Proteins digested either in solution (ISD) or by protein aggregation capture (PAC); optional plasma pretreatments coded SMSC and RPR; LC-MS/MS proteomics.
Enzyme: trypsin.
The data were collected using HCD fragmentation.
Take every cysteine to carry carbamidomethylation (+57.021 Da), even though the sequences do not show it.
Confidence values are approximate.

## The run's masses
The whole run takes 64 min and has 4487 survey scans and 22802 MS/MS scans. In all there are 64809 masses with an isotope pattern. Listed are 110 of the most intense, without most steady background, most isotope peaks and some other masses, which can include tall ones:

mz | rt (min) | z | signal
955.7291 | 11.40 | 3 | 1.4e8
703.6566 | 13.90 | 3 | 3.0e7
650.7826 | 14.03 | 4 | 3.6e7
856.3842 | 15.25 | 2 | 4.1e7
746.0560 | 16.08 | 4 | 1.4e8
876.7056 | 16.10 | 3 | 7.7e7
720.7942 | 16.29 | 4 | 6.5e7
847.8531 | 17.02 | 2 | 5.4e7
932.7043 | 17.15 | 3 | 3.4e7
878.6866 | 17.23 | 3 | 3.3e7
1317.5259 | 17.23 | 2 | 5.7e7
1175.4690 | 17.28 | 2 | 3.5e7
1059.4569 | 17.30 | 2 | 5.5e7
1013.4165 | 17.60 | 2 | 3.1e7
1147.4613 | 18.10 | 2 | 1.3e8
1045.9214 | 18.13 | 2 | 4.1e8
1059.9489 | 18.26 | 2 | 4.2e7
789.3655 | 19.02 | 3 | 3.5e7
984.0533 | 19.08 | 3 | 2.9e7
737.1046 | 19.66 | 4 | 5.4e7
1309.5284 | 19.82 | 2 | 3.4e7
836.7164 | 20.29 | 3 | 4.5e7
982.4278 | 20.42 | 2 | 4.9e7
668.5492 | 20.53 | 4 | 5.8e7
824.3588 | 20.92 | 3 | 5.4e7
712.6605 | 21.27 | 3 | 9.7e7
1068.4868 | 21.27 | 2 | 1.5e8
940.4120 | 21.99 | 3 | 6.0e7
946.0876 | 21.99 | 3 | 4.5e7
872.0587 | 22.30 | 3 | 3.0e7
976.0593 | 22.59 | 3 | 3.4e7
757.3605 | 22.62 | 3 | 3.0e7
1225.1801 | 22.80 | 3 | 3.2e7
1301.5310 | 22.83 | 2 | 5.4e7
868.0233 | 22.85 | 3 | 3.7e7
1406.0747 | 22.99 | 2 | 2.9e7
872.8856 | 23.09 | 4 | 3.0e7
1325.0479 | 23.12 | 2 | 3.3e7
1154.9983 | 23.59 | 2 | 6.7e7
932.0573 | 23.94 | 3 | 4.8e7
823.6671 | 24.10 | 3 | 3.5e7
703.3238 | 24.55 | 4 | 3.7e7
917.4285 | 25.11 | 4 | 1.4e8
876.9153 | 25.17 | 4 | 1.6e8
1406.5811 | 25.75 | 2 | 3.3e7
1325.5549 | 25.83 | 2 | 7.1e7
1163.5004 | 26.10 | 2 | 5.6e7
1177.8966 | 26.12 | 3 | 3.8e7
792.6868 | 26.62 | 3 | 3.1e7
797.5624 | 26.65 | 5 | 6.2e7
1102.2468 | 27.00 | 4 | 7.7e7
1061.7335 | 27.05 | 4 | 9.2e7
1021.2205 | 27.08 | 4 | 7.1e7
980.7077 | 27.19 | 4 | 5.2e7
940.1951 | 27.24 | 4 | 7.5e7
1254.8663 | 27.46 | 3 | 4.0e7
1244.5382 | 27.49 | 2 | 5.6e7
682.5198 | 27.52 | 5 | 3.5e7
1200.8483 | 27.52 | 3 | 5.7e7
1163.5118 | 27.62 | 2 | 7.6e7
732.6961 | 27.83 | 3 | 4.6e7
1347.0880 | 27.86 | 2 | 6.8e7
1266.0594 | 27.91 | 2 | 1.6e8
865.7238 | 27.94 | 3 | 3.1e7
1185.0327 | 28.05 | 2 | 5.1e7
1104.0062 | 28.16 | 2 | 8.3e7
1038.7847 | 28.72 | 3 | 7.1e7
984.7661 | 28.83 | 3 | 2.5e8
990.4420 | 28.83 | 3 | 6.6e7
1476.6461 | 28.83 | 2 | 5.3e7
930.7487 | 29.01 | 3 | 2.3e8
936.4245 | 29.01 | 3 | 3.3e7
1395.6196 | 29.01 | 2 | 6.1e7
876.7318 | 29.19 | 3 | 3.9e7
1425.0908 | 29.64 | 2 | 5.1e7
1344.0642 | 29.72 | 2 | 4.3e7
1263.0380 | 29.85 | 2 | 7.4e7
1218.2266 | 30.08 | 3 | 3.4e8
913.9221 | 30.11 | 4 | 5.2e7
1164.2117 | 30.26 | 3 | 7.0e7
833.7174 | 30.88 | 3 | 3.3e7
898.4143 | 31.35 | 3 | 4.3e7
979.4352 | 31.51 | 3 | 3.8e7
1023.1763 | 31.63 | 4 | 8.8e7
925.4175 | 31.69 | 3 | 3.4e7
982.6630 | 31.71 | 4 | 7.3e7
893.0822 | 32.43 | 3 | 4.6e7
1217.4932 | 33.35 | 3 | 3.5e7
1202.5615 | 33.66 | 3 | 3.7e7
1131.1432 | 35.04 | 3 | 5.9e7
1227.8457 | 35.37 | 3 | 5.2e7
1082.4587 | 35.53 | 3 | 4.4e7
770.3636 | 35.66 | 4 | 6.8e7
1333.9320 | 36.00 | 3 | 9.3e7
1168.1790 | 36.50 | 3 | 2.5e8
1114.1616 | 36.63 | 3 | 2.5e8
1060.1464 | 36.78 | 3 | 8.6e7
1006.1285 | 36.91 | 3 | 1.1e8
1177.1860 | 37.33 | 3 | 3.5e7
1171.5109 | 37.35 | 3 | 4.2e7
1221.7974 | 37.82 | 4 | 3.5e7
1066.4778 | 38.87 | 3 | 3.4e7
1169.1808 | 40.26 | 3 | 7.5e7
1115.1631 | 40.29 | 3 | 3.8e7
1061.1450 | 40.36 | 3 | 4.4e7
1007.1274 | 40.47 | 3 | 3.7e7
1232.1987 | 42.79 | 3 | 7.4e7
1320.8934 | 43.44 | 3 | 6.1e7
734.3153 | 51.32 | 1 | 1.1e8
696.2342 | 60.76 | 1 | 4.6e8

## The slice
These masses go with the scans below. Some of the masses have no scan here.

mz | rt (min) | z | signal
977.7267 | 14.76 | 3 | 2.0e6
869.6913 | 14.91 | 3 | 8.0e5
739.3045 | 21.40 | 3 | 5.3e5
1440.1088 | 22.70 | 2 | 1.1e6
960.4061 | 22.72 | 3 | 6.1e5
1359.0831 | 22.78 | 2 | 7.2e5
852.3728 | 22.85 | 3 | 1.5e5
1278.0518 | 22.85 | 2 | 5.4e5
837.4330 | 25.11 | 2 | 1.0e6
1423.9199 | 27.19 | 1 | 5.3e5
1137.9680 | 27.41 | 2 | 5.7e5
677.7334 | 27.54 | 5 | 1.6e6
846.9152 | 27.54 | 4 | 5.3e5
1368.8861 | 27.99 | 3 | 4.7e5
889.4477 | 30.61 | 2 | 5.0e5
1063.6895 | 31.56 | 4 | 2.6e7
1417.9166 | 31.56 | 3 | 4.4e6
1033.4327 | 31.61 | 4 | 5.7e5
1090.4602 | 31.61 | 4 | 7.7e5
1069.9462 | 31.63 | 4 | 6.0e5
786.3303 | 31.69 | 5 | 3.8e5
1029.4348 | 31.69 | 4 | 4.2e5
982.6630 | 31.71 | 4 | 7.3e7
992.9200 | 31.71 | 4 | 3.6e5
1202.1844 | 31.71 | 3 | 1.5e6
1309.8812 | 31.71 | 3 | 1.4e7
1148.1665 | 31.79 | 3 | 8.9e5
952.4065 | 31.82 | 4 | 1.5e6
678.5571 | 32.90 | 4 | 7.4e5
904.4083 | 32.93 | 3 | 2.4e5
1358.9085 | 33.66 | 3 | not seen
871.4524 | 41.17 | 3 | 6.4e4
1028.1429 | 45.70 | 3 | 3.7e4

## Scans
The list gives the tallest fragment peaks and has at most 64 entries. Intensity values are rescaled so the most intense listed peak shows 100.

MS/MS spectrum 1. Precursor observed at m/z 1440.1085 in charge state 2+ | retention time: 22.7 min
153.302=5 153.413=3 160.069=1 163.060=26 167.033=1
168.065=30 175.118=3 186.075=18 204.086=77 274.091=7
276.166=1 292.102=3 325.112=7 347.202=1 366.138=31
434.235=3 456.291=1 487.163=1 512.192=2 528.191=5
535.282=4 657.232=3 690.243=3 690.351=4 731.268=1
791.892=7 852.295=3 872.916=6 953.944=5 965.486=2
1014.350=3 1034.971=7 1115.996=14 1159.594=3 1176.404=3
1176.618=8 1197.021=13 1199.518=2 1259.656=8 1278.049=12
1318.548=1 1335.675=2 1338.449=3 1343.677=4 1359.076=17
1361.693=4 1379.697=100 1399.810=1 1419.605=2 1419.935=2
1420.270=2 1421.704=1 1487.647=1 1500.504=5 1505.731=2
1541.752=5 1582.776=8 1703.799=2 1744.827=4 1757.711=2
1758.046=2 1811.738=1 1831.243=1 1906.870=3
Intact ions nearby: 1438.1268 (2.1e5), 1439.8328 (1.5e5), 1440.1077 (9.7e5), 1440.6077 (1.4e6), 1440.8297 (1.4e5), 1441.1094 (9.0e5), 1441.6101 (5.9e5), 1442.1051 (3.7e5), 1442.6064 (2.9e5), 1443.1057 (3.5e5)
Peaks accounted for: 175.118 is y1; 276.166 is y2; 347.202 is y3; 434.235 is y4; 535.282 is y5; 168.065 is ox HexNAc-2H2O; 186.075 is ox HexNAc-H2O; 204.086 is ox HexNAc; 366.138 is ox HexHexNAc; 528.191 is ox Hex2HexNAc; 690.351 is Y1 2+; 791.892 is Y2 2+; 872.916 is Y3 2+; 953.944 is Y4 2+; 1034.971 is Y5 2+; 1176.618 is Y0; 1379.697 is Y1; 1582.776 is Y2; 1744.827 is Y3; 1906.870 is Y4
Call: LTAENITSATR carrying about 1703 Da of N-glycan of unsettled composition (strong)

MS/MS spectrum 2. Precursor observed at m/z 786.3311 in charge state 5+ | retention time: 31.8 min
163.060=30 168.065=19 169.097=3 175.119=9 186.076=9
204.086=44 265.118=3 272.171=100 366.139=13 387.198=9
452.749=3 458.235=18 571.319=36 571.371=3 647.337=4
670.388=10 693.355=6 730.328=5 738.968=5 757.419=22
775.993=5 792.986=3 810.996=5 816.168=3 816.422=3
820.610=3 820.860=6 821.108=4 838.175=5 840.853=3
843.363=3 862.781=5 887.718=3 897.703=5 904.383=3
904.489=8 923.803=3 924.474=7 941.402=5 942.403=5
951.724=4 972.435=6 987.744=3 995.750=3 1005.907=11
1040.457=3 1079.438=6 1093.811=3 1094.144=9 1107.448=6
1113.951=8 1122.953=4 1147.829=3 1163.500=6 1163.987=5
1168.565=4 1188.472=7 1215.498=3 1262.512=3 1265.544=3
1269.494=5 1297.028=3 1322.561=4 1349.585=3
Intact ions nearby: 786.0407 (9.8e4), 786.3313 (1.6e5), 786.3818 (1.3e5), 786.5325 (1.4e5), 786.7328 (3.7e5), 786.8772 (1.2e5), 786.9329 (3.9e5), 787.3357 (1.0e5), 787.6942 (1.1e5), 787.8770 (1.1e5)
Peaks accounted for: 175.119 is y1; 272.171 is y2; 387.198 is y3; 458.235 is y4; 571.319 is y5; 670.388 is y6; 757.419 is y7; 904.489 is y8; 452.749 is y8 2+; 168.065 is ox HexNAc-2H2O; 186.076 is ox HexNAc-H2O; 204.086 is ox HexNAc; 366.139 is ox HexHexNAc; 820.610 is Y3 4+; 1093.811 is Y3 3+; 1147.829 is Y4 3+; 820.860 is Y3 4+ 13C; 821.108 is Y3 4+ 13C2; 1094.144 is Y3 3+ 13C
Call: HNN[Glycan:HexNAc2Hex5]DTQHIWESDSNEFSVIADPR (strong)

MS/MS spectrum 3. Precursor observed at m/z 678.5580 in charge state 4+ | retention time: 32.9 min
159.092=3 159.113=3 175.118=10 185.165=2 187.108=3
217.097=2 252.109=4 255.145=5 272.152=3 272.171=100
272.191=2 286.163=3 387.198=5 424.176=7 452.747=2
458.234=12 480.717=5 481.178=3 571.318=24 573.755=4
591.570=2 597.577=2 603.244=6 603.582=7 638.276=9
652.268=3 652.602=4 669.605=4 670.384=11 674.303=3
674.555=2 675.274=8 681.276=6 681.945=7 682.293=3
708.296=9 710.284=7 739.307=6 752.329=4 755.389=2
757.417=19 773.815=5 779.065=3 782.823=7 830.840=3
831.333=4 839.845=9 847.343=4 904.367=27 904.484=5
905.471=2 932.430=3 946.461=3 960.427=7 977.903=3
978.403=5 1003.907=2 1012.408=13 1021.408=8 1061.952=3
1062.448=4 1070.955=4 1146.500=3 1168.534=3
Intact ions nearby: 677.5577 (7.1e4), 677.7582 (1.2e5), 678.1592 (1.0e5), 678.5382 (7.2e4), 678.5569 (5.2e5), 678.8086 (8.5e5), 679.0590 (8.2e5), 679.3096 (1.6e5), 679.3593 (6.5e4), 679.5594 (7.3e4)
Peaks accounted for: 175.118 is y1; 272.171 is y2; 387.198 is y3; 458.234 is y4; 571.318 is y5; 286.163 is y5 2+; 670.384 is y6; 757.417 is y7; 904.484 is y8; 452.747 is y8 2+; 252.109 is b2; 481.178 is b4; 710.284 is b6; 847.343 is b7; 424.176 is b7 2+; 960.427 is b8; 480.717 is b8 2+; 1146.500 is b9; 573.755 is b9 2+; 638.276 is b10 2+; 739.307 is b12 2+; 782.823 is b13 2+; 839.845 is b14 2+; 904.367 is b15 2+; 603.244 is b15 3+; 977.903 is b16 2+; 652.268 is b16 3+; 1021.408 is b17 2+; 681.276 is b17 3+; 1070.955 is b18 2+; 255.145 is y2-NH3; 773.815 is b13-H2O 2+; 830.840 is b14-H2O 2+; 831.333 is b14-NH3 2+; 1012.408 is b17-H2O 2+; 1061.952 is b18-H2O 2+; 682.293 is a6; 932.430 is a8; 674.303 is prec-NH3 4+; 159.113 is int(SV-CO); 187.108 is int(SV); 159.092 is imm(W); 603.582 is b15 3+ 13C; 652.602 is b16 3+ 13C; 674.555 is prec-NH3 4+ 13C; 978.403 is b16 2+ 13C; 1062.448 is b18-H2O 2+ 13C
Call: HNNDTQHIWESDSNEFSVIADPR (very strong)

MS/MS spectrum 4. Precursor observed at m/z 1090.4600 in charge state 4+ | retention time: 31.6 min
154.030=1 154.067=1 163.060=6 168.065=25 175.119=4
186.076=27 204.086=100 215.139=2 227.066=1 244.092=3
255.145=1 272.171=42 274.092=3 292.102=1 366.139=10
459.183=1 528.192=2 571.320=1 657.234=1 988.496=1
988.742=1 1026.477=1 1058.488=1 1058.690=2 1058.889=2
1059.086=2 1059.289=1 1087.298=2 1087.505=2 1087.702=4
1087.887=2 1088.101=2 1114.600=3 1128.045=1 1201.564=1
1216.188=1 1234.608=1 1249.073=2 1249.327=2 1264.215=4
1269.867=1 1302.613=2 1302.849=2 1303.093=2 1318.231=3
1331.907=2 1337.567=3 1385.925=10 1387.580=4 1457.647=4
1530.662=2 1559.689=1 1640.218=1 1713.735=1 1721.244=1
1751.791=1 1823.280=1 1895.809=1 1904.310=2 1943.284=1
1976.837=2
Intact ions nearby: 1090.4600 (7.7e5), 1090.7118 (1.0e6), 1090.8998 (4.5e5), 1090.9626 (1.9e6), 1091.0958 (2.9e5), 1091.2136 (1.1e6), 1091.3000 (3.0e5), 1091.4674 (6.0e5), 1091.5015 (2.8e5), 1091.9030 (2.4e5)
Peaks accounted for: 175.119 is y1; 272.171 is y2; 571.320 is y5; 1234.608 is y11; 1751.791 is y15; 255.145 is y2-NH3; 168.065 is ox HexNAc-2H2O; 186.076 is ox HexNAc-H2O; 204.086 is ox HexNAc; 366.139 is ox HexHexNAc; 528.192 is ox Hex2HexNAc; 1457.647 is Y1 2+; 1640.218 is Y3 2+; 1721.244 is Y4 2+; 244.092 is int(NE); 459.183 is int(NDTQ)
Call: HNNDTQHIWESDSNEFSVIADPR carrying about 1648 Da of N-glycan of unsettled composition (strong)

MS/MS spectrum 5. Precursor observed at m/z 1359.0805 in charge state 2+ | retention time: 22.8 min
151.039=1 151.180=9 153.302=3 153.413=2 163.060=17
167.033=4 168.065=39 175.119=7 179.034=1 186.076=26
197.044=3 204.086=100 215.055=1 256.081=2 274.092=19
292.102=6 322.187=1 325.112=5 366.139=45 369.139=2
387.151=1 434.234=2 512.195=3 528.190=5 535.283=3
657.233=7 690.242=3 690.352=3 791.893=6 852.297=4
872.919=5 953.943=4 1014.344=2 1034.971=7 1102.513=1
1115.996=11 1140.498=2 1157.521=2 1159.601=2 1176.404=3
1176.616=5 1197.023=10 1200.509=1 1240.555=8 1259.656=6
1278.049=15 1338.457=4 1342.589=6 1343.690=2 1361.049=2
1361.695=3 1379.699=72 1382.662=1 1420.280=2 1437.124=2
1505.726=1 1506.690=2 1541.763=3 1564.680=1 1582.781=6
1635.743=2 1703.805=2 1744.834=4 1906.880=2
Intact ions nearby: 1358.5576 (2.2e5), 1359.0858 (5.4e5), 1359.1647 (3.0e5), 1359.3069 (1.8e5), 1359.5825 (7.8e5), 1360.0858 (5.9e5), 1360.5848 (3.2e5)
Peaks accounted for: 175.119 is y1; 434.234 is y4; 535.283 is y5; 168.065 is ox HexNAc-2H2O; 186.076 is ox HexNAc-H2O; 204.086 is ox HexNAc; 366.139 is ox HexHexNAc; 528.190 is ox Hex2HexNAc; 690.352 is Y1 2+; 791.893 is Y2 2+; 872.919 is Y3 2+; 953.943 is Y4 2+; 1034.971 is Y5 2+; 1176.616 is Y0; 1379.699 is Y1; 1582.781 is Y2; 1744.834 is Y3; 1906.880 is Y4
Call: LTAENITSATR, glycosylated (about 1541 Da of glycan, composition uncertain) (strong)

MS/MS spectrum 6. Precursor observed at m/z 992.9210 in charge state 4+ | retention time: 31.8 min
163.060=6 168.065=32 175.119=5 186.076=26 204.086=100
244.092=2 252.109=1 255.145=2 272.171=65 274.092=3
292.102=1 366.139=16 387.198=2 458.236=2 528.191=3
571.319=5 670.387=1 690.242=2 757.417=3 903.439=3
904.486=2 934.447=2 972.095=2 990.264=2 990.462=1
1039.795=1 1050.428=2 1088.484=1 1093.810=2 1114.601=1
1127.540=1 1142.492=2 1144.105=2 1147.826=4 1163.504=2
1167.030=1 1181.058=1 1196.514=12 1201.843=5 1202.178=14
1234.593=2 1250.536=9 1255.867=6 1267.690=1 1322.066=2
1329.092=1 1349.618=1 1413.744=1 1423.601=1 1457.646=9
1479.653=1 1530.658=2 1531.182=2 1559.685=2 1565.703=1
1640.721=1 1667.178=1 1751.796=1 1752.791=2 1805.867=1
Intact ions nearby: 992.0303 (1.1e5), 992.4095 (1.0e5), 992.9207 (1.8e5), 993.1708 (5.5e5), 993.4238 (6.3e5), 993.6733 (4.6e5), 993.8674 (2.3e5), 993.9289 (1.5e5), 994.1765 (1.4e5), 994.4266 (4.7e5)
Peaks accounted for: 175.119 is y1; 272.171 is y2; 387.198 is y3; 458.236 is y4; 571.319 is y5; 670.387 is y6; 757.417 is y7; 904.486 is y8; 1234.593 is y11; 1349.618 is y12; 1565.703 is y14; 1751.796 is y15; 252.109 is b2; 255.145 is y2-NH3; 168.065 is ox HexNAc-2H2O; 186.076 is ox HexNAc-H2O; 204.086 is ox HexNAc; 366.139 is ox HexHexNAc; 528.191 is ox Hex2HexNAc; 972.095 is Y1 3+; 1039.795 is Y2 3+; 1093.810 is Y3 3+; 1147.826 is Y4 3+; 1201.843 is Y5 3+; 1457.646 is Y1 2+; 244.092 is int(NE); 1202.178 is Y5 3+ 13C; 1752.791 is y15 13C
Call: HNNDTQHIWESDSNEFSVIADPR with an N-glycan of about 1257 Da, composition not settled (strong)

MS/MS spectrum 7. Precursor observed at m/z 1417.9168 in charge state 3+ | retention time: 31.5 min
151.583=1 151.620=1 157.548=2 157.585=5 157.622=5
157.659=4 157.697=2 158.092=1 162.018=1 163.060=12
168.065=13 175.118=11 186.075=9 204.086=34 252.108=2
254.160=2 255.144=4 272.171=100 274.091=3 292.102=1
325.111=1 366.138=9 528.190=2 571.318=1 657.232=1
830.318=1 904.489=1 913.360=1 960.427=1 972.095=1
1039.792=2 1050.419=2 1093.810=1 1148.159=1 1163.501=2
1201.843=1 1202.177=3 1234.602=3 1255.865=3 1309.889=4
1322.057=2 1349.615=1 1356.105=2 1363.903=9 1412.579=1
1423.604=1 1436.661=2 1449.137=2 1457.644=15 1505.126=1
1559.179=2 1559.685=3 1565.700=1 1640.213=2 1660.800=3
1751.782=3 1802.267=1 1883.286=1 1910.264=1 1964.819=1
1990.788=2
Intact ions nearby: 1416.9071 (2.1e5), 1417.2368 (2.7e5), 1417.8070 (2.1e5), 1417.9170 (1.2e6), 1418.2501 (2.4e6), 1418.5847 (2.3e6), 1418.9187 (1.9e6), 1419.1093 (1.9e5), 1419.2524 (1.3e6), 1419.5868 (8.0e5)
Peaks accounted for: 175.118 is y1; 272.171 is y2; 571.318 is y5; 904.489 is y8; 1234.602 is y11; 1436.661 is y13; 1565.700 is y14; 1751.782 is y15; 252.108 is b2; 960.427 is b8; 158.092 is y1-NH3; 254.160 is y2-H2O; 255.144 is y2-NH3; 830.318 is b7-NH3; 168.065 is ox HexNAc-2H2O; 186.075 is ox HexNAc-H2O; 204.086 is ox HexNAc; 366.138 is ox HexHexNAc; 528.190 is ox Hex2HexNAc; 972.095 is Y1 3+; 1039.792 is Y2 3+; 1093.810 is Y3 3+; 1201.843 is Y5 3+; 1356.105 is Y0 2+; 1457.644 is Y1 2+; 1559.179 is Y2 2+; 1640.213 is Y3 2+; 1802.267 is Y5 2+; 1202.177 is Y5 3+ 13C; 1559.685 is Y2 2+ 13C
Call: HNNDTQHIWESDSNEFSVIADPR carrying about 1541 Da of N-glycan of unsettled composition (strong)

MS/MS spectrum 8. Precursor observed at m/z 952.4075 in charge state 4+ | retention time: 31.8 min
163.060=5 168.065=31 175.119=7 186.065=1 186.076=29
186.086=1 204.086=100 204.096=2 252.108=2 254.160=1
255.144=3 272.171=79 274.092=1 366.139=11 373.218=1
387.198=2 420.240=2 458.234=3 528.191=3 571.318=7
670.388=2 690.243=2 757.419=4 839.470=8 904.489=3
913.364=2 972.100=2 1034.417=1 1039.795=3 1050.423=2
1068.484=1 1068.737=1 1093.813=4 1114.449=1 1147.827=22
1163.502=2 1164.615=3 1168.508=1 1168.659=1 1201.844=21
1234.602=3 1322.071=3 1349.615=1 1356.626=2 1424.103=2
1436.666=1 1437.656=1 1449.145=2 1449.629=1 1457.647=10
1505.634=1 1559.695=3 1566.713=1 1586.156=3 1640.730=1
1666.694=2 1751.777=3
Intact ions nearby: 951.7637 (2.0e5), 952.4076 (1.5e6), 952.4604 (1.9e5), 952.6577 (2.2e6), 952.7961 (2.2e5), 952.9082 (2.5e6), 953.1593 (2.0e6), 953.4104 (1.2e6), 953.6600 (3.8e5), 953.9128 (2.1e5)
Peaks accounted for: 175.119 is y1; 272.171 is y2; 387.198 is y3; 458.234 is y4; 571.318 is y5; 670.388 is y6; 757.419 is y7; 904.489 is y8; 1234.602 is y11; 1436.666 is y13; 1751.777 is y15; 252.108 is b2; 254.160 is y2-H2O; 255.144 is y2-NH3; 168.065 is ox HexNAc-2H2O; 186.076 is ox HexNAc-H2O; 204.086 is ox HexNAc; 366.139 is ox HexHexNAc; 528.191 is ox Hex2HexNAc; 972.100 is Y1 3+; 1039.795 is Y2 3+; 1093.813 is Y3 3+; 1147.827 is Y4 3+; 1201.844 is Y5 3+; 1457.647 is Y1 2+
Call: HNN[Glycan:HexNAc3Hex3]DTQHIWESDSNEFSVIADPR (strong)

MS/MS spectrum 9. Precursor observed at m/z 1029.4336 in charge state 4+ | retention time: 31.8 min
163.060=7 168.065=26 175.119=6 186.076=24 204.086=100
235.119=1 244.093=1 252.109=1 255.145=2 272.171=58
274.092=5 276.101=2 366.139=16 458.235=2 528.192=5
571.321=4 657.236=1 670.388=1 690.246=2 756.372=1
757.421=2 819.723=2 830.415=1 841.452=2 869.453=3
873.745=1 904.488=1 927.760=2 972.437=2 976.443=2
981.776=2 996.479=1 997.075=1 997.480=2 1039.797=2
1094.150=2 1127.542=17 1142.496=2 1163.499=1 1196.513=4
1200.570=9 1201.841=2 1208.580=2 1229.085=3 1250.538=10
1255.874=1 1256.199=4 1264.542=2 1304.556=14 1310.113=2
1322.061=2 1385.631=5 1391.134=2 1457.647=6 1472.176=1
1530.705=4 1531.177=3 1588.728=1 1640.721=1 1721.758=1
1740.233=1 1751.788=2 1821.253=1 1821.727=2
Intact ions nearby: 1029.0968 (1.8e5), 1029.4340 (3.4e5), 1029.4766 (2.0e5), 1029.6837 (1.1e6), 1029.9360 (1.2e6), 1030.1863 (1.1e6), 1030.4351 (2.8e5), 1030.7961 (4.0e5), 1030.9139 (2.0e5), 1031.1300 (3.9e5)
Peaks accounted for: 175.119 is y1; 272.171 is y2; 458.235 is y4; 571.321 is y5; 670.388 is y6; 757.421 is y7; 904.488 is y8; 1751.788 is y15; 252.109 is b2; 255.145 is y2-NH3; 168.065 is ox HexNAc-2H2O; 186.076 is ox HexNAc-H2O; 204.086 is ox HexNAc; 366.139 is ox HexHexNAc; 528.192 is ox Hex2HexNAc; 1039.797 is Y2 3+; 1201.841 is Y5 3+; 1457.647 is Y1 2+; 244.093 is int(NE)
Call: HNNDTQHIWESDSNEFSVIADPR, glycosylated (about 1404 Da of glycan, composition uncertain) (strong)

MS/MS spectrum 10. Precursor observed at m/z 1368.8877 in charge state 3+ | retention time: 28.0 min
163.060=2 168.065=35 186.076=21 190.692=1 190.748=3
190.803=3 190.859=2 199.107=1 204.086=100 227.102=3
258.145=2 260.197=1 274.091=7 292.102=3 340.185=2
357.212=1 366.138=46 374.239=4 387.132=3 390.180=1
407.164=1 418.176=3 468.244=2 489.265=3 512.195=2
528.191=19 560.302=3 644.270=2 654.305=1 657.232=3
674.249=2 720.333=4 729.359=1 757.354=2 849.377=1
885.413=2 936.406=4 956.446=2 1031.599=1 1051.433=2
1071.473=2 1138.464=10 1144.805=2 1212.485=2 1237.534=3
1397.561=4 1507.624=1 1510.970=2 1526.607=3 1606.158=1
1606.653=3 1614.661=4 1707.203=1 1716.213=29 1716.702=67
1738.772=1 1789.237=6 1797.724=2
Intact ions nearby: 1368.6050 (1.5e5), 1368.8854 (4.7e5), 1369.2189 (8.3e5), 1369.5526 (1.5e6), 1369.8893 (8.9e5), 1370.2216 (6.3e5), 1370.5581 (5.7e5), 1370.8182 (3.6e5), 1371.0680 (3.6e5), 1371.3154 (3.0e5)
Peaks accounted for: 260.197 is y2; 374.239 is y3; 489.265 is y4; 560.302 is y5; 720.333 is y6; 849.377 is y7; 936.406 is y8; 1051.433 is y9; 1138.464 is y10; 1237.534 is y11; 1397.561 is y12; 1526.607 is y13; 258.145 is b3; 418.176 is b4; 644.270 is b6; 757.354 is b7; 885.413 is b8; 956.446 is b9; 1071.473 is b10; 357.212 is y3-NH3; 390.180 is a4; 729.359 is a7; 168.065 is ox HexNAc-2H2O; 186.076 is ox HexNAc-H2O; 204.086 is ox HexNAc; 366.138 is ox HexHexNAc; 512.195 is ox HexHexNAcFuc; 528.191 is ox Hex2HexNAc; 1614.661 is Y0 2+; 1716.213 is Y1 2+; 1789.237 is Y1+Fuc 2+; 199.107 is int(PE-CO); 227.102 is int(PE); 340.185 is int(PEL); 387.132 is int(CPE); 468.244 is int(PELQ); 654.305 is int(PELQAD); 1716.702 is Y1 2+ 13C
Call: TGVCPELQADQNCTQECVSDSECADNLK plus an N-glycan near 876 Da; its composition is open (strong)

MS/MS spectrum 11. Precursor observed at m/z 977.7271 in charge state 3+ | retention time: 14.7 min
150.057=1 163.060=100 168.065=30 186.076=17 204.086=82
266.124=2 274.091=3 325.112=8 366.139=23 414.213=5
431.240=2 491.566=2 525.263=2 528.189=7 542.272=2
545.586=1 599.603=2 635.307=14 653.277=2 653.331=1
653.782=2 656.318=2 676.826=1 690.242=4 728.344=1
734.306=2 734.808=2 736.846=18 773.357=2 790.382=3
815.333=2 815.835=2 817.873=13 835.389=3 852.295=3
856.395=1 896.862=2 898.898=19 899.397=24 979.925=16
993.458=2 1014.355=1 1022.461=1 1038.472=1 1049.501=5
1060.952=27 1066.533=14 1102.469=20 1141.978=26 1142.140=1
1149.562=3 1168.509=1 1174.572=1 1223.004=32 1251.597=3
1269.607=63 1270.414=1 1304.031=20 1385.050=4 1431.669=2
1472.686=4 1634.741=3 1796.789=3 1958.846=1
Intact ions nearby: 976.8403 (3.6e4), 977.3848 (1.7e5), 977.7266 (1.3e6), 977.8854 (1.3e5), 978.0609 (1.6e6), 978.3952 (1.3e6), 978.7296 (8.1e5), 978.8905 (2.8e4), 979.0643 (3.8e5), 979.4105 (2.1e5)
Peaks accounted for: 525.263 is y4; 653.331 is y5; 790.382 is y6; 414.213 is b3; 542.272 is b4; 656.318 is b5; 635.307 is y5-H2O; 773.357 is y6-NH3; 168.065 is ox HexNAc-2H2O; 186.076 is ox HexNAc-H2O; 204.086 is ox HexNAc; 366.139 is ox HexHexNAc; 491.566 is Y2 3+; 528.189 is ox Hex2HexNAc; 545.586 is Y3 3+; 599.603 is Y4 3+; 736.846 is Y2 2+; 817.873 is Y3 2+; 898.898 is Y4 2+; 979.925 is Y5 2+; 1066.533 is Y0; 1269.607 is Y1; 1472.686 is Y2; 1634.741 is Y3; 1796.789 is Y4; 1958.846 is Y5; 266.124 is int(HQ); 899.397 is Y4 2+ 13C
Call: YIHQN[Glycan:HexNAc2Hex9]YTK (strong)

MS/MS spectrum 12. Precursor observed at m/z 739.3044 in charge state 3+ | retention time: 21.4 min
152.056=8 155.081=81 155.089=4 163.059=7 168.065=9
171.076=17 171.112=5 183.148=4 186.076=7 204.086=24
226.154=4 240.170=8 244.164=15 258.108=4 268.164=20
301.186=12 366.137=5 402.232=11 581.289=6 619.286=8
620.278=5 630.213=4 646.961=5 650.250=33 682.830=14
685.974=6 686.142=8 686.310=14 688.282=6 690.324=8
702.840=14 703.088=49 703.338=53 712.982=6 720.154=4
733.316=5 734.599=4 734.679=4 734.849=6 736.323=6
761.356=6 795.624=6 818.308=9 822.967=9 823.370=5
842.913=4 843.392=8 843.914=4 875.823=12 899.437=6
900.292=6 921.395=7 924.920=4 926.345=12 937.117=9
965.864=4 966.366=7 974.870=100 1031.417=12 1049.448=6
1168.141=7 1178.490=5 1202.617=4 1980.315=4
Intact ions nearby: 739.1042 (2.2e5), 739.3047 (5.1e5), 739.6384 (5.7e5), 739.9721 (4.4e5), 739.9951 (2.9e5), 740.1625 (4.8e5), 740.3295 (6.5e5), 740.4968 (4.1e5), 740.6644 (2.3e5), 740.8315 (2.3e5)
Peaks accounted for: 244.164 is y2; 301.186 is y3; 402.232 is y4; 619.286 is y6; 690.324 is y7; 761.356 is y8; 921.395 is y9; 1049.448 is y10; 1178.490 is y11; 818.308 is y14 2+; 875.823 is y15 2+; 926.345 is y16 2+; 974.870 is y17 2+; 650.250 is y17 3+; 1031.417 is y18 2+; 155.081 is b2; 268.164 is b3; 581.289 is b6; 226.154 is y2-H2O; 965.864 is y17-H2O 2+; 966.366 is y17-NH3 2+; 240.170 is a3; 258.108 is int(EQ)
Call: GPLPTDCCHEQCAAGCTGPK (very strong)

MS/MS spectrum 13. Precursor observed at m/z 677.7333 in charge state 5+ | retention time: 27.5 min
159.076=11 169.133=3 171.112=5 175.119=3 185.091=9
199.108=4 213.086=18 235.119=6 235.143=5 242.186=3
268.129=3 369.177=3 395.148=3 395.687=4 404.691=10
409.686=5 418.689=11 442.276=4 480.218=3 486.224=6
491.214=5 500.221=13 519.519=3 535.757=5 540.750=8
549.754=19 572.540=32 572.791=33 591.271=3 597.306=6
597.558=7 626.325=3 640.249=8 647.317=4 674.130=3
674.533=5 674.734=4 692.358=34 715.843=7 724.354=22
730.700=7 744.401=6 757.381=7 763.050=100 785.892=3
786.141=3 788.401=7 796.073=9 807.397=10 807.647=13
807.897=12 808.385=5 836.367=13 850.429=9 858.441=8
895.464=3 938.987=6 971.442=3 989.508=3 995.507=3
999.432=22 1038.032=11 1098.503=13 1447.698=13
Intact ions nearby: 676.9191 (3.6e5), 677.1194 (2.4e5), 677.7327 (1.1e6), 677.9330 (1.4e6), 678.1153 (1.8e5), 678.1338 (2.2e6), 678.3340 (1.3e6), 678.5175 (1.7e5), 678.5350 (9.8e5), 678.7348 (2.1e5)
Peaks accounted for: 175.119 is y1; 442.276 is y4; 744.401 is y7; 858.441 is y8; 995.507 is y9; 647.317 is y12 2+; 1447.698 is y14; 724.354 is y14 2+; 788.401 is y15 2+; 895.464 is y17 2+; 938.987 is y18 2+; 626.325 is y18 3+; 989.508 is y19 2+; 1038.032 is y20 2+; 692.358 is y20 3+; 730.700 is y21 3+; 763.050 is y22 3+; 796.073 is y23 3+; 850.429 is y24 3+; 159.076 is b2; 480.218 is b5; 640.249 is b6; 836.367 is b8; 418.689 is b8 2+; 999.432 is b9; 500.221 is b9 2+; 1098.503 is b10; 549.754 is b10 2+; 715.843 is y14-NH3 2+; 409.686 is b8-H2O 2+; 491.214 is b9-H2O 2+; 540.750 is b10-H2O 2+; 971.442 is a9; 674.130 is prec-H2O 5+; 171.112 is int(GI); 185.091 is int(SP); 199.108 is int(PT); 213.086 is int(PD); 235.119 is int(PH); 242.186 is int(IK); 395.148 is int(PHC); 591.271 is int(PHCPV)
Call: SASPHCPVYVPDPTSTIKPGPNSHNSNTPGIR (very strong)

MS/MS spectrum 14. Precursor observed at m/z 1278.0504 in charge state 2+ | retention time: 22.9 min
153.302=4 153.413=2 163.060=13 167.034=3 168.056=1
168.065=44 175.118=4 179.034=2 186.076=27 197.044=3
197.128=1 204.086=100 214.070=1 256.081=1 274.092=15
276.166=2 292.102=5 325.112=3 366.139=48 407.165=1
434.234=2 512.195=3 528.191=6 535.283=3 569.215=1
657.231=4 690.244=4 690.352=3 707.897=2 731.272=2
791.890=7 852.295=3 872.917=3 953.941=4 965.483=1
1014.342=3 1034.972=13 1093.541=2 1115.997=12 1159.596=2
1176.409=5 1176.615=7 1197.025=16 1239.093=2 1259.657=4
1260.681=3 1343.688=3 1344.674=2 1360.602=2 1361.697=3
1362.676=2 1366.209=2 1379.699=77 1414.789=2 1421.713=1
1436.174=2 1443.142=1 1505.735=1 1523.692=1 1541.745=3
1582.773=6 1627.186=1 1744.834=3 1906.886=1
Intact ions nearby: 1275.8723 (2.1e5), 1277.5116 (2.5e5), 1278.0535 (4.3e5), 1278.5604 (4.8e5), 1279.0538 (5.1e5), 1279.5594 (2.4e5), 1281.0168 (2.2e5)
Peaks accounted for: 175.118 is y1; 276.166 is y2; 434.234 is y4; 535.283 is y5; 197.128 is b2-H2O; 168.065 is ox HexNAc-2H2O; 186.076 is ox HexNAc-H2O; 204.086 is ox HexNAc; 366.139 is ox HexHexNAc; 528.191 is ox Hex2HexNAc; 690.352 is Y1 2+; 791.890 is Y2 2+; 872.917 is Y3 2+; 953.941 is Y4 2+; 1034.972 is Y5 2+; 1176.615 is Y0; 1379.699 is Y1; 1582.773 is Y2; 1744.834 is Y3; 1906.886 is Y4
Call: LTAENITSATR plus an N-glycan near 1378 Da; its composition is open (strong)

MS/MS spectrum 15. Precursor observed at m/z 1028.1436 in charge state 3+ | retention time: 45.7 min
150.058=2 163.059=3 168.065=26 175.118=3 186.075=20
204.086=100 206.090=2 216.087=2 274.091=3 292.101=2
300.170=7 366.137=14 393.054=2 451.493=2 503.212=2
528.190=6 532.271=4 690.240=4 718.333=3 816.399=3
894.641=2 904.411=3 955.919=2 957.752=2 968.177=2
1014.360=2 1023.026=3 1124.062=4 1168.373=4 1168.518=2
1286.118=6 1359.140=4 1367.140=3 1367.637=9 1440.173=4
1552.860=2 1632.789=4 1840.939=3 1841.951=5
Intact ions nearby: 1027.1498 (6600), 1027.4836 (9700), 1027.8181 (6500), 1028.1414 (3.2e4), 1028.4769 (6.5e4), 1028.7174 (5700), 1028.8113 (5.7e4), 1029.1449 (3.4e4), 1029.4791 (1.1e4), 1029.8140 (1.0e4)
Peaks accounted for: 175.118 is y1; 532.271 is y4; 718.333 is y6; 904.411 is y7; 300.170 is b2; 168.065 is ox HexNAc-2H2O; 186.075 is ox HexNAc-H2O; 204.086 is ox HexNAc; 366.137 is ox HexHexNAc; 528.190 is ox Hex2HexNAc; 1124.062 is Y2 2+; 1286.118 is Y4 2+; 1367.140 is Y5 2+; 1840.939 is Y0; 1367.637 is Y5 2+ 13C; 1841.951 is Y0 13C
Call: LWLPVNLTWADLEDR with an N-glycan of about 1241 Da, composition not settled (strong)

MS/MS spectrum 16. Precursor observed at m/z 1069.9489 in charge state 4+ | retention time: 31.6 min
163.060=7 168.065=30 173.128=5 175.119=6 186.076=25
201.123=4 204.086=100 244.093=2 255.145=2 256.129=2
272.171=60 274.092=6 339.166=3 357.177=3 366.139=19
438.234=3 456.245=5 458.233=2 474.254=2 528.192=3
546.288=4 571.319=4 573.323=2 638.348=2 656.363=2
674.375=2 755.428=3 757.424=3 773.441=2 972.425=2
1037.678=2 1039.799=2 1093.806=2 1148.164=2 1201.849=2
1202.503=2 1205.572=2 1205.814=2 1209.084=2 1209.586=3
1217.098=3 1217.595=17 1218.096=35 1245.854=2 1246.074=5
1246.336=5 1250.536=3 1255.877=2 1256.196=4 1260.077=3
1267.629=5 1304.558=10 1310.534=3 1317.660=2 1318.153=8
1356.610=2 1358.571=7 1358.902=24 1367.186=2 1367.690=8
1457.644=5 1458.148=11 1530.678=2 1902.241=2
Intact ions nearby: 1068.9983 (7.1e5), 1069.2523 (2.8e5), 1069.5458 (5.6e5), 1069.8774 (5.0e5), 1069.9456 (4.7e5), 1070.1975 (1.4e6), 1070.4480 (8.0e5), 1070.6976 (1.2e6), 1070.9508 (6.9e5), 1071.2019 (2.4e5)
Peaks accounted for: 175.119 is y1; 272.171 is y2; 458.233 is y4; 571.319 is y5; 757.424 is y7; 255.145 is y2-NH3; 168.065 is ox HexNAc-2H2O; 186.076 is ox HexNAc-H2O; 204.086 is ox HexNAc; 366.139 is ox HexHexNAc; 528.192 is ox Hex2HexNAc; 1039.799 is Y2 3+; 1093.806 is Y3 3+; 1201.849 is Y5 3+; 1457.644 is Y1 2+; 1530.678 is Y1+Fuc 2+; 244.093 is int(NE); 1458.148 is Y1 2+ 13C
Call: HNNDTQHIWESDSNEFSVIADPR, glycosylated (about 1566 Da of glycan, composition uncertain) (strong)

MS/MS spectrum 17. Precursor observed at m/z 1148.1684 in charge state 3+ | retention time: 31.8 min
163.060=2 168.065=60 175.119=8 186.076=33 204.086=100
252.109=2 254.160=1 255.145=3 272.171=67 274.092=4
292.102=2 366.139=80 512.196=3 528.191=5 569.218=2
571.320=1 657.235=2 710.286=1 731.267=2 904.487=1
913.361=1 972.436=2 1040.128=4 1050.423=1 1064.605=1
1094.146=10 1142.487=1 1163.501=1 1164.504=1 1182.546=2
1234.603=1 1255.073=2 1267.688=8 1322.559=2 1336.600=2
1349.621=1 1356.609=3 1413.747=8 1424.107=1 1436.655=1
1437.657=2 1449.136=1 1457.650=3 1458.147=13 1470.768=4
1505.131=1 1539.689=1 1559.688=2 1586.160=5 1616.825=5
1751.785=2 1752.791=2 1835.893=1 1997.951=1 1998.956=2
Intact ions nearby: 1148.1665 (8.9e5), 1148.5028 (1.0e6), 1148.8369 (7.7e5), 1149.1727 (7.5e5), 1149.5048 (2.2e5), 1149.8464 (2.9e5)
Peaks accounted for: -
Call: none found

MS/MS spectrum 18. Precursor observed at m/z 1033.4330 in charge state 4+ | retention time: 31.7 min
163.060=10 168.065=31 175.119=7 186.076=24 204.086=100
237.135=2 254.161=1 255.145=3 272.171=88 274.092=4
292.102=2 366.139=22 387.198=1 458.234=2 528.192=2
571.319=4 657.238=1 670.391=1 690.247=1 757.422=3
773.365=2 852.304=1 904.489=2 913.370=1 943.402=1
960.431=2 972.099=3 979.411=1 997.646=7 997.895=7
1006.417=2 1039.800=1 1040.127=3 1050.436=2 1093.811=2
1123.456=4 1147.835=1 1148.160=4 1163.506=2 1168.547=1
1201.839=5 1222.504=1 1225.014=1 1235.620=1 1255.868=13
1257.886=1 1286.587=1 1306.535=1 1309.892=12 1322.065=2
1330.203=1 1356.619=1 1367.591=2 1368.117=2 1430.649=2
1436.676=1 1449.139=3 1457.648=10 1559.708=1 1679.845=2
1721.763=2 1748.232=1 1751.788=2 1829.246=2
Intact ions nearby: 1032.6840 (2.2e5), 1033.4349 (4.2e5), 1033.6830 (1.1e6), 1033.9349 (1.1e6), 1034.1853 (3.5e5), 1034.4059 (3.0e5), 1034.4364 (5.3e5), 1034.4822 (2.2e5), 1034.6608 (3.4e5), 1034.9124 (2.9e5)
Peaks accounted for: 175.119 is y1; 272.171 is y2; 387.198 is y3; 458.234 is y4; 571.319 is y5; 670.391 is y6; 757.422 is y7; 904.489 is y8; 1436.676 is y13; 1751.788 is y15; 960.431 is b8; 254.161 is y2-H2O; 255.145 is y2-NH3; 943.402 is b8-NH3; 168.065 is ox HexNAc-2H2O; 186.076 is ox HexNAc-H2O; 204.086 is ox HexNAc; 366.139 is ox HexHexNAc; 528.192 is ox Hex2HexNAc; 972.099 is Y1 3+; 1039.800 is Y2 3+; 1093.811 is Y3 3+; 1147.835 is Y4 3+; 1201.839 is Y5 3+; 1457.648 is Y1 2+; 1040.127 is Y2 3+ 13C; 1148.160 is Y4 3+ 13C
Call: HNNDTQHIWESDSNEFSVIADPR carrying about 1420 Da of N-glycan of unsettled composition (strong)

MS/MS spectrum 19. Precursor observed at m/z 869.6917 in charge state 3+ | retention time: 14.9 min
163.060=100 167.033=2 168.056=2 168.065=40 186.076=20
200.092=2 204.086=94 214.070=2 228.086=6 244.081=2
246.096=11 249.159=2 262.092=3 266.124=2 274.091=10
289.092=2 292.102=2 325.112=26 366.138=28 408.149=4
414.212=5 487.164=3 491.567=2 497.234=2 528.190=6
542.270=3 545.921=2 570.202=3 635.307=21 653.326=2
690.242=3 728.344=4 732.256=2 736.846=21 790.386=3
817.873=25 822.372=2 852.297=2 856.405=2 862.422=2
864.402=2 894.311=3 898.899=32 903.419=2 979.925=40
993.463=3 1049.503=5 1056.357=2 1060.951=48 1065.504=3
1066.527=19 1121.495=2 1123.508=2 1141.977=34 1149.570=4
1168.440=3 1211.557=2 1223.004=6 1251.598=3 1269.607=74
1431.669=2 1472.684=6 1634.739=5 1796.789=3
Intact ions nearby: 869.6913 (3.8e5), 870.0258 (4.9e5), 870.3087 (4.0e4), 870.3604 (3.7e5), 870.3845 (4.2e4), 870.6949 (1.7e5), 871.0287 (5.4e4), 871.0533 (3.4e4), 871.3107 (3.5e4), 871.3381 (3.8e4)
Peaks accounted for: 653.326 is y5; 790.386 is y6; 414.212 is b3; 542.270 is b4; 635.307 is y5-H2O; 249.159 is a2; 168.065 is ox HexNAc-2H2O; 186.076 is ox HexNAc-H2O; 204.086 is ox HexNAc; 366.138 is ox HexHexNAc; 491.567 is Y2 3+; 528.190 is ox Hex2HexNAc; 736.846 is Y2 2+; 817.873 is Y3 2+; 898.899 is Y4 2+; 979.925 is Y5 2+; 1066.527 is Y0; 1269.607 is Y1; 1472.684 is Y2; 1634.739 is Y3; 1796.789 is Y4; 266.124 is int(HQ)
Call: YIHQNYTK carrying about 1541 Da of N-glycan of unsettled composition (strong)

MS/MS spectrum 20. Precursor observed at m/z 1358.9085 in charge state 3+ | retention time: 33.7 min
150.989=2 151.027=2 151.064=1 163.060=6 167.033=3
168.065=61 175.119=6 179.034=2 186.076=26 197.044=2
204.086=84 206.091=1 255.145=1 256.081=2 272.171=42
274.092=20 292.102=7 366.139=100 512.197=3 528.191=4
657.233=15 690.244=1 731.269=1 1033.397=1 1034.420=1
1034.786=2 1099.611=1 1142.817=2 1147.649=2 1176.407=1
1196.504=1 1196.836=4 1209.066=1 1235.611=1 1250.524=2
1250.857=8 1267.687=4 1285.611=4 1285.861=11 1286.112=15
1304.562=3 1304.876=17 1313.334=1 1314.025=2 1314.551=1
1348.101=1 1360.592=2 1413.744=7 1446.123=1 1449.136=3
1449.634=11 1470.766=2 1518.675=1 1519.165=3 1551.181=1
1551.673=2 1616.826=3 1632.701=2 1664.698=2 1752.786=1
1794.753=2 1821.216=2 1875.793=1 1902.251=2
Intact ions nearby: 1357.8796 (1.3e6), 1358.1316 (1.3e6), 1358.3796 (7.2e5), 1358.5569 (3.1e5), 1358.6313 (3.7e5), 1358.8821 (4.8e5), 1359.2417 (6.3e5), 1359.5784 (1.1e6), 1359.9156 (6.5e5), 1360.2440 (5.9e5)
Peaks accounted for: -
Call: unknown

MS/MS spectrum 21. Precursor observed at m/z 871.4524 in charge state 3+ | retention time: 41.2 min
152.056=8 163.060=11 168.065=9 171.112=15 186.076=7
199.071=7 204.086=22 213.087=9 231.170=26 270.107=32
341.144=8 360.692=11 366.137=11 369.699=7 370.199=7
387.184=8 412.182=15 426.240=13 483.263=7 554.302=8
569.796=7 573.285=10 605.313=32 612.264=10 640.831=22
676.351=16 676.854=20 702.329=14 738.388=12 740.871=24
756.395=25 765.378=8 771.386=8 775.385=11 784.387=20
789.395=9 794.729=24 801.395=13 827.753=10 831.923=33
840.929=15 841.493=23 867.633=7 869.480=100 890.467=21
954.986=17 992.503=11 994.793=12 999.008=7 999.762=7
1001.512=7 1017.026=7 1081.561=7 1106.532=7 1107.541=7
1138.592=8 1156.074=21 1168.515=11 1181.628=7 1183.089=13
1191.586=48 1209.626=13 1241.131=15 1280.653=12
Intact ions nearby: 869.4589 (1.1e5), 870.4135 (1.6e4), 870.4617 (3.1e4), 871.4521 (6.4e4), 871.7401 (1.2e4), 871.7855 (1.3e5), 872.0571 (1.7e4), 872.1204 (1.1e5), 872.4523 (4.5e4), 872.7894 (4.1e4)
Peaks accounted for: 231.170 is y2; 483.263 is b5; 554.302 is b6; 756.395 is b8; 869.480 is b9; 1081.561 is b11; 1138.592 is b12; 569.796 is b12 2+; 1209.626 is b13; 605.313 is b13 2+; 1280.653 is b14; 640.831 is b14 2+; 676.351 is b15 2+; 740.871 is b16 2+; 784.387 is b17 2+; 840.929 is b18 2+; 890.467 is b19 2+; 954.986 is b20 2+; 1106.532 is b23 2+; 1156.074 is b24 2+; 1191.586 is b25 2+; 1241.131 is b26 2+; 738.388 is b8-H2O; 369.699 is b8-H2O 2+; 426.240 is b9-H2O 2+; 775.385 is b17-H2O 2+; 831.923 is b18-H2O 2+; 1183.089 is b25-NH3 2+; 1181.628 is a13; 171.112 is int(VA); 213.087 is int(PD); 270.107 is int(PDG); 341.144 is int(PDGA); 387.184 is int(SEVA); 412.182 is int(PDGAA); 676.854 is b15 2+ 13C
Call: RTGPAATTLPDGAAAESLVESSEVAVI (very strong)

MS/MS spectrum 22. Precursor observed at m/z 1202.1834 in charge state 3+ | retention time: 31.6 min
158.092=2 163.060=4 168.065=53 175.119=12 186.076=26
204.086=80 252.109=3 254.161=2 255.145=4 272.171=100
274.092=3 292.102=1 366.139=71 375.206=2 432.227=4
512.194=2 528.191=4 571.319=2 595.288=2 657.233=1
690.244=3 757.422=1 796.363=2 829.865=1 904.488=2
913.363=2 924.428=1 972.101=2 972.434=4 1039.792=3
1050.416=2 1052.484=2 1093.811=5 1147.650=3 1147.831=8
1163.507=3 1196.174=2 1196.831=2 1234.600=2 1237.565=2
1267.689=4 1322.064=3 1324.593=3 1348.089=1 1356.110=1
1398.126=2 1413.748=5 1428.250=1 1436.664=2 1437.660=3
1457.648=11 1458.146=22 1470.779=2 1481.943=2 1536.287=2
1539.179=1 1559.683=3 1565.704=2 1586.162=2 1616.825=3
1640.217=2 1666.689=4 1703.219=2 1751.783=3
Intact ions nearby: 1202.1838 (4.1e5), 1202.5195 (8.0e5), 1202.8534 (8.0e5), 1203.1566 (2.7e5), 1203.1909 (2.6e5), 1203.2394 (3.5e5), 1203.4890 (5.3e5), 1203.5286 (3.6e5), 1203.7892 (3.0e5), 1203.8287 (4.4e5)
Peaks accounted for: 175.119 is y1; 272.171 is y2; 571.319 is y5; 757.422 is y7; 904.488 is y8; 1234.600 is y11; 1436.664 is y13; 1565.704 is y14; 1751.783 is y15; 252.109 is b2; 158.092 is y1-NH3; 254.161 is y2-H2O; 255.145 is y2-NH3; 924.428 is y16-NH3 2+; 168.065 is ox HexNAc-2H2O; 186.076 is ox HexNAc-H2O; 204.086 is ox HexNAc; 366.139 is ox HexHexNAc; 528.191 is ox Hex2HexNAc; 972.101 is Y1 3+; 1039.792 is Y2 3+; 1093.811 is Y3 3+; 1147.831 is Y4 3+; 1356.110 is Y0 2+; 1457.648 is Y1 2+; 1640.217 is Y3 2+; 972.434 is Y1 3+ 13C; 1437.660 is y13 13C; 1458.146 is Y1 2+ 13C
Call: HNNDTQHIWESDSNEFSVIADPR carrying about 892 Da of N-glycan of unsettled composition, taking the precursor as the M+1 isotope peak (strong)

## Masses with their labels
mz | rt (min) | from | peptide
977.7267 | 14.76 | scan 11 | YIHQN[Glycan:HexNAc2Hex9]YTK
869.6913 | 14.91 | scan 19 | YIHQNYTK, glycosylated (about 1541 Da of glycan, composition uncertain)
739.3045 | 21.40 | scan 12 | GPLPTDCCHEQCAAGCTGPK
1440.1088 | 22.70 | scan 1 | LTAENITSATR, glycosylated (about 1703 Da of glycan, composition uncertain)
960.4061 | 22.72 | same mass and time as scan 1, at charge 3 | LTAENITSATR carrying about 1703 Da of N-glycan of unsettled composition
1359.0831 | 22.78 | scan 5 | LTAENITSATR with an N-glycan of about 1541 Da, composition not settled
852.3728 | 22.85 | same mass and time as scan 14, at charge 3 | LTAENITSATR with an N-glycan of about 1378 Da, composition not settled
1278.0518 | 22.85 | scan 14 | LTAENITSATR carrying about 1378 Da of N-glycan of unsettled composition
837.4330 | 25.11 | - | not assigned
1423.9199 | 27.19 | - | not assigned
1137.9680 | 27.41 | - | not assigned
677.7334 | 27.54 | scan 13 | SASPHCPVYVPDPTSTIKPGPNSHNSNTPGIR
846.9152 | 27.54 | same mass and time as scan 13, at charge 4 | SASPHCPVYVPDPTSTIKPGPNSHNSNTPGIR
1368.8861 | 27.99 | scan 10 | TGVCPELQADQNCTQECVSDSECADNLK, glycosylated (about 876 Da of glycan, composition uncertain)
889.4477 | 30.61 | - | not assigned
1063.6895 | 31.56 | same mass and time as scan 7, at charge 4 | HNNDTQHIWESDSNEFSVIADPR with an N-glycan of about 1541 Da, composition not settled
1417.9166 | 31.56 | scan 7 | HNNDTQHIWESDSNEFSVIADPR plus an N-glycan near 1541 Da; its composition is open
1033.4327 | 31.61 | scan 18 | HNNDTQHIWESDSNEFSVIADPR with an N-glycan of about 1420 Da, composition not settled
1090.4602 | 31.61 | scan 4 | HNNDTQHIWESDSNEFSVIADPR with an N-glycan of about 1648 Da, composition not settled
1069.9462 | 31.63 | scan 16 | HNNDTQHIWESDSNEFSVIADPR carrying about 1566 Da of N-glycan of unsettled composition
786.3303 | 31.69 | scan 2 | HNN[Glycan:HexNAc2Hex5]DTQHIWESDSNEFSVIADPR
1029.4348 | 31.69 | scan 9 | HNNDTQHIWESDSNEFSVIADPR, glycosylated (about 1404 Da of glycan, composition uncertain)
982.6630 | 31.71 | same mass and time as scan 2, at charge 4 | HNN[Glycan:HexNAc2Hex5]DTQHIWESDSNEFSVIADPR
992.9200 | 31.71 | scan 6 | HNNDTQHIWESDSNEFSVIADPR carrying about 1257 Da of N-glycan of unsettled composition
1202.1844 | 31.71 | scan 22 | HNNDTQHIWESDSNEFSVIADPR carrying about 892 Da of N-glycan of unsettled composition, taking the precursor as the M+1 isotope peak
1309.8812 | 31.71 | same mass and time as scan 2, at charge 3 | HNN[Glycan:HexNAc2Hex5]DTQHIWESDSNEFSVIADPR
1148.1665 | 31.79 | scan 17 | not assigned
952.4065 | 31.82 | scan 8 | HNN[Glycan:HexNAc3Hex3]DTQHIWESDSNEFSVIADPR
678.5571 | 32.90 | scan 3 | HNNDTQHIWESDSNEFSVIADPR
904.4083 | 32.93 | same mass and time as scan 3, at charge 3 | HNNDTQHIWESDSNEFSVIADPR
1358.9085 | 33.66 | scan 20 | not assigned
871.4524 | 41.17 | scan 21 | RTGPAATTLPDGAAAESLVESSEVAVI
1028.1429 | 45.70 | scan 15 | LWLPVNLTWADLEDR plus an N-glycan near 1241 Da; its composition is open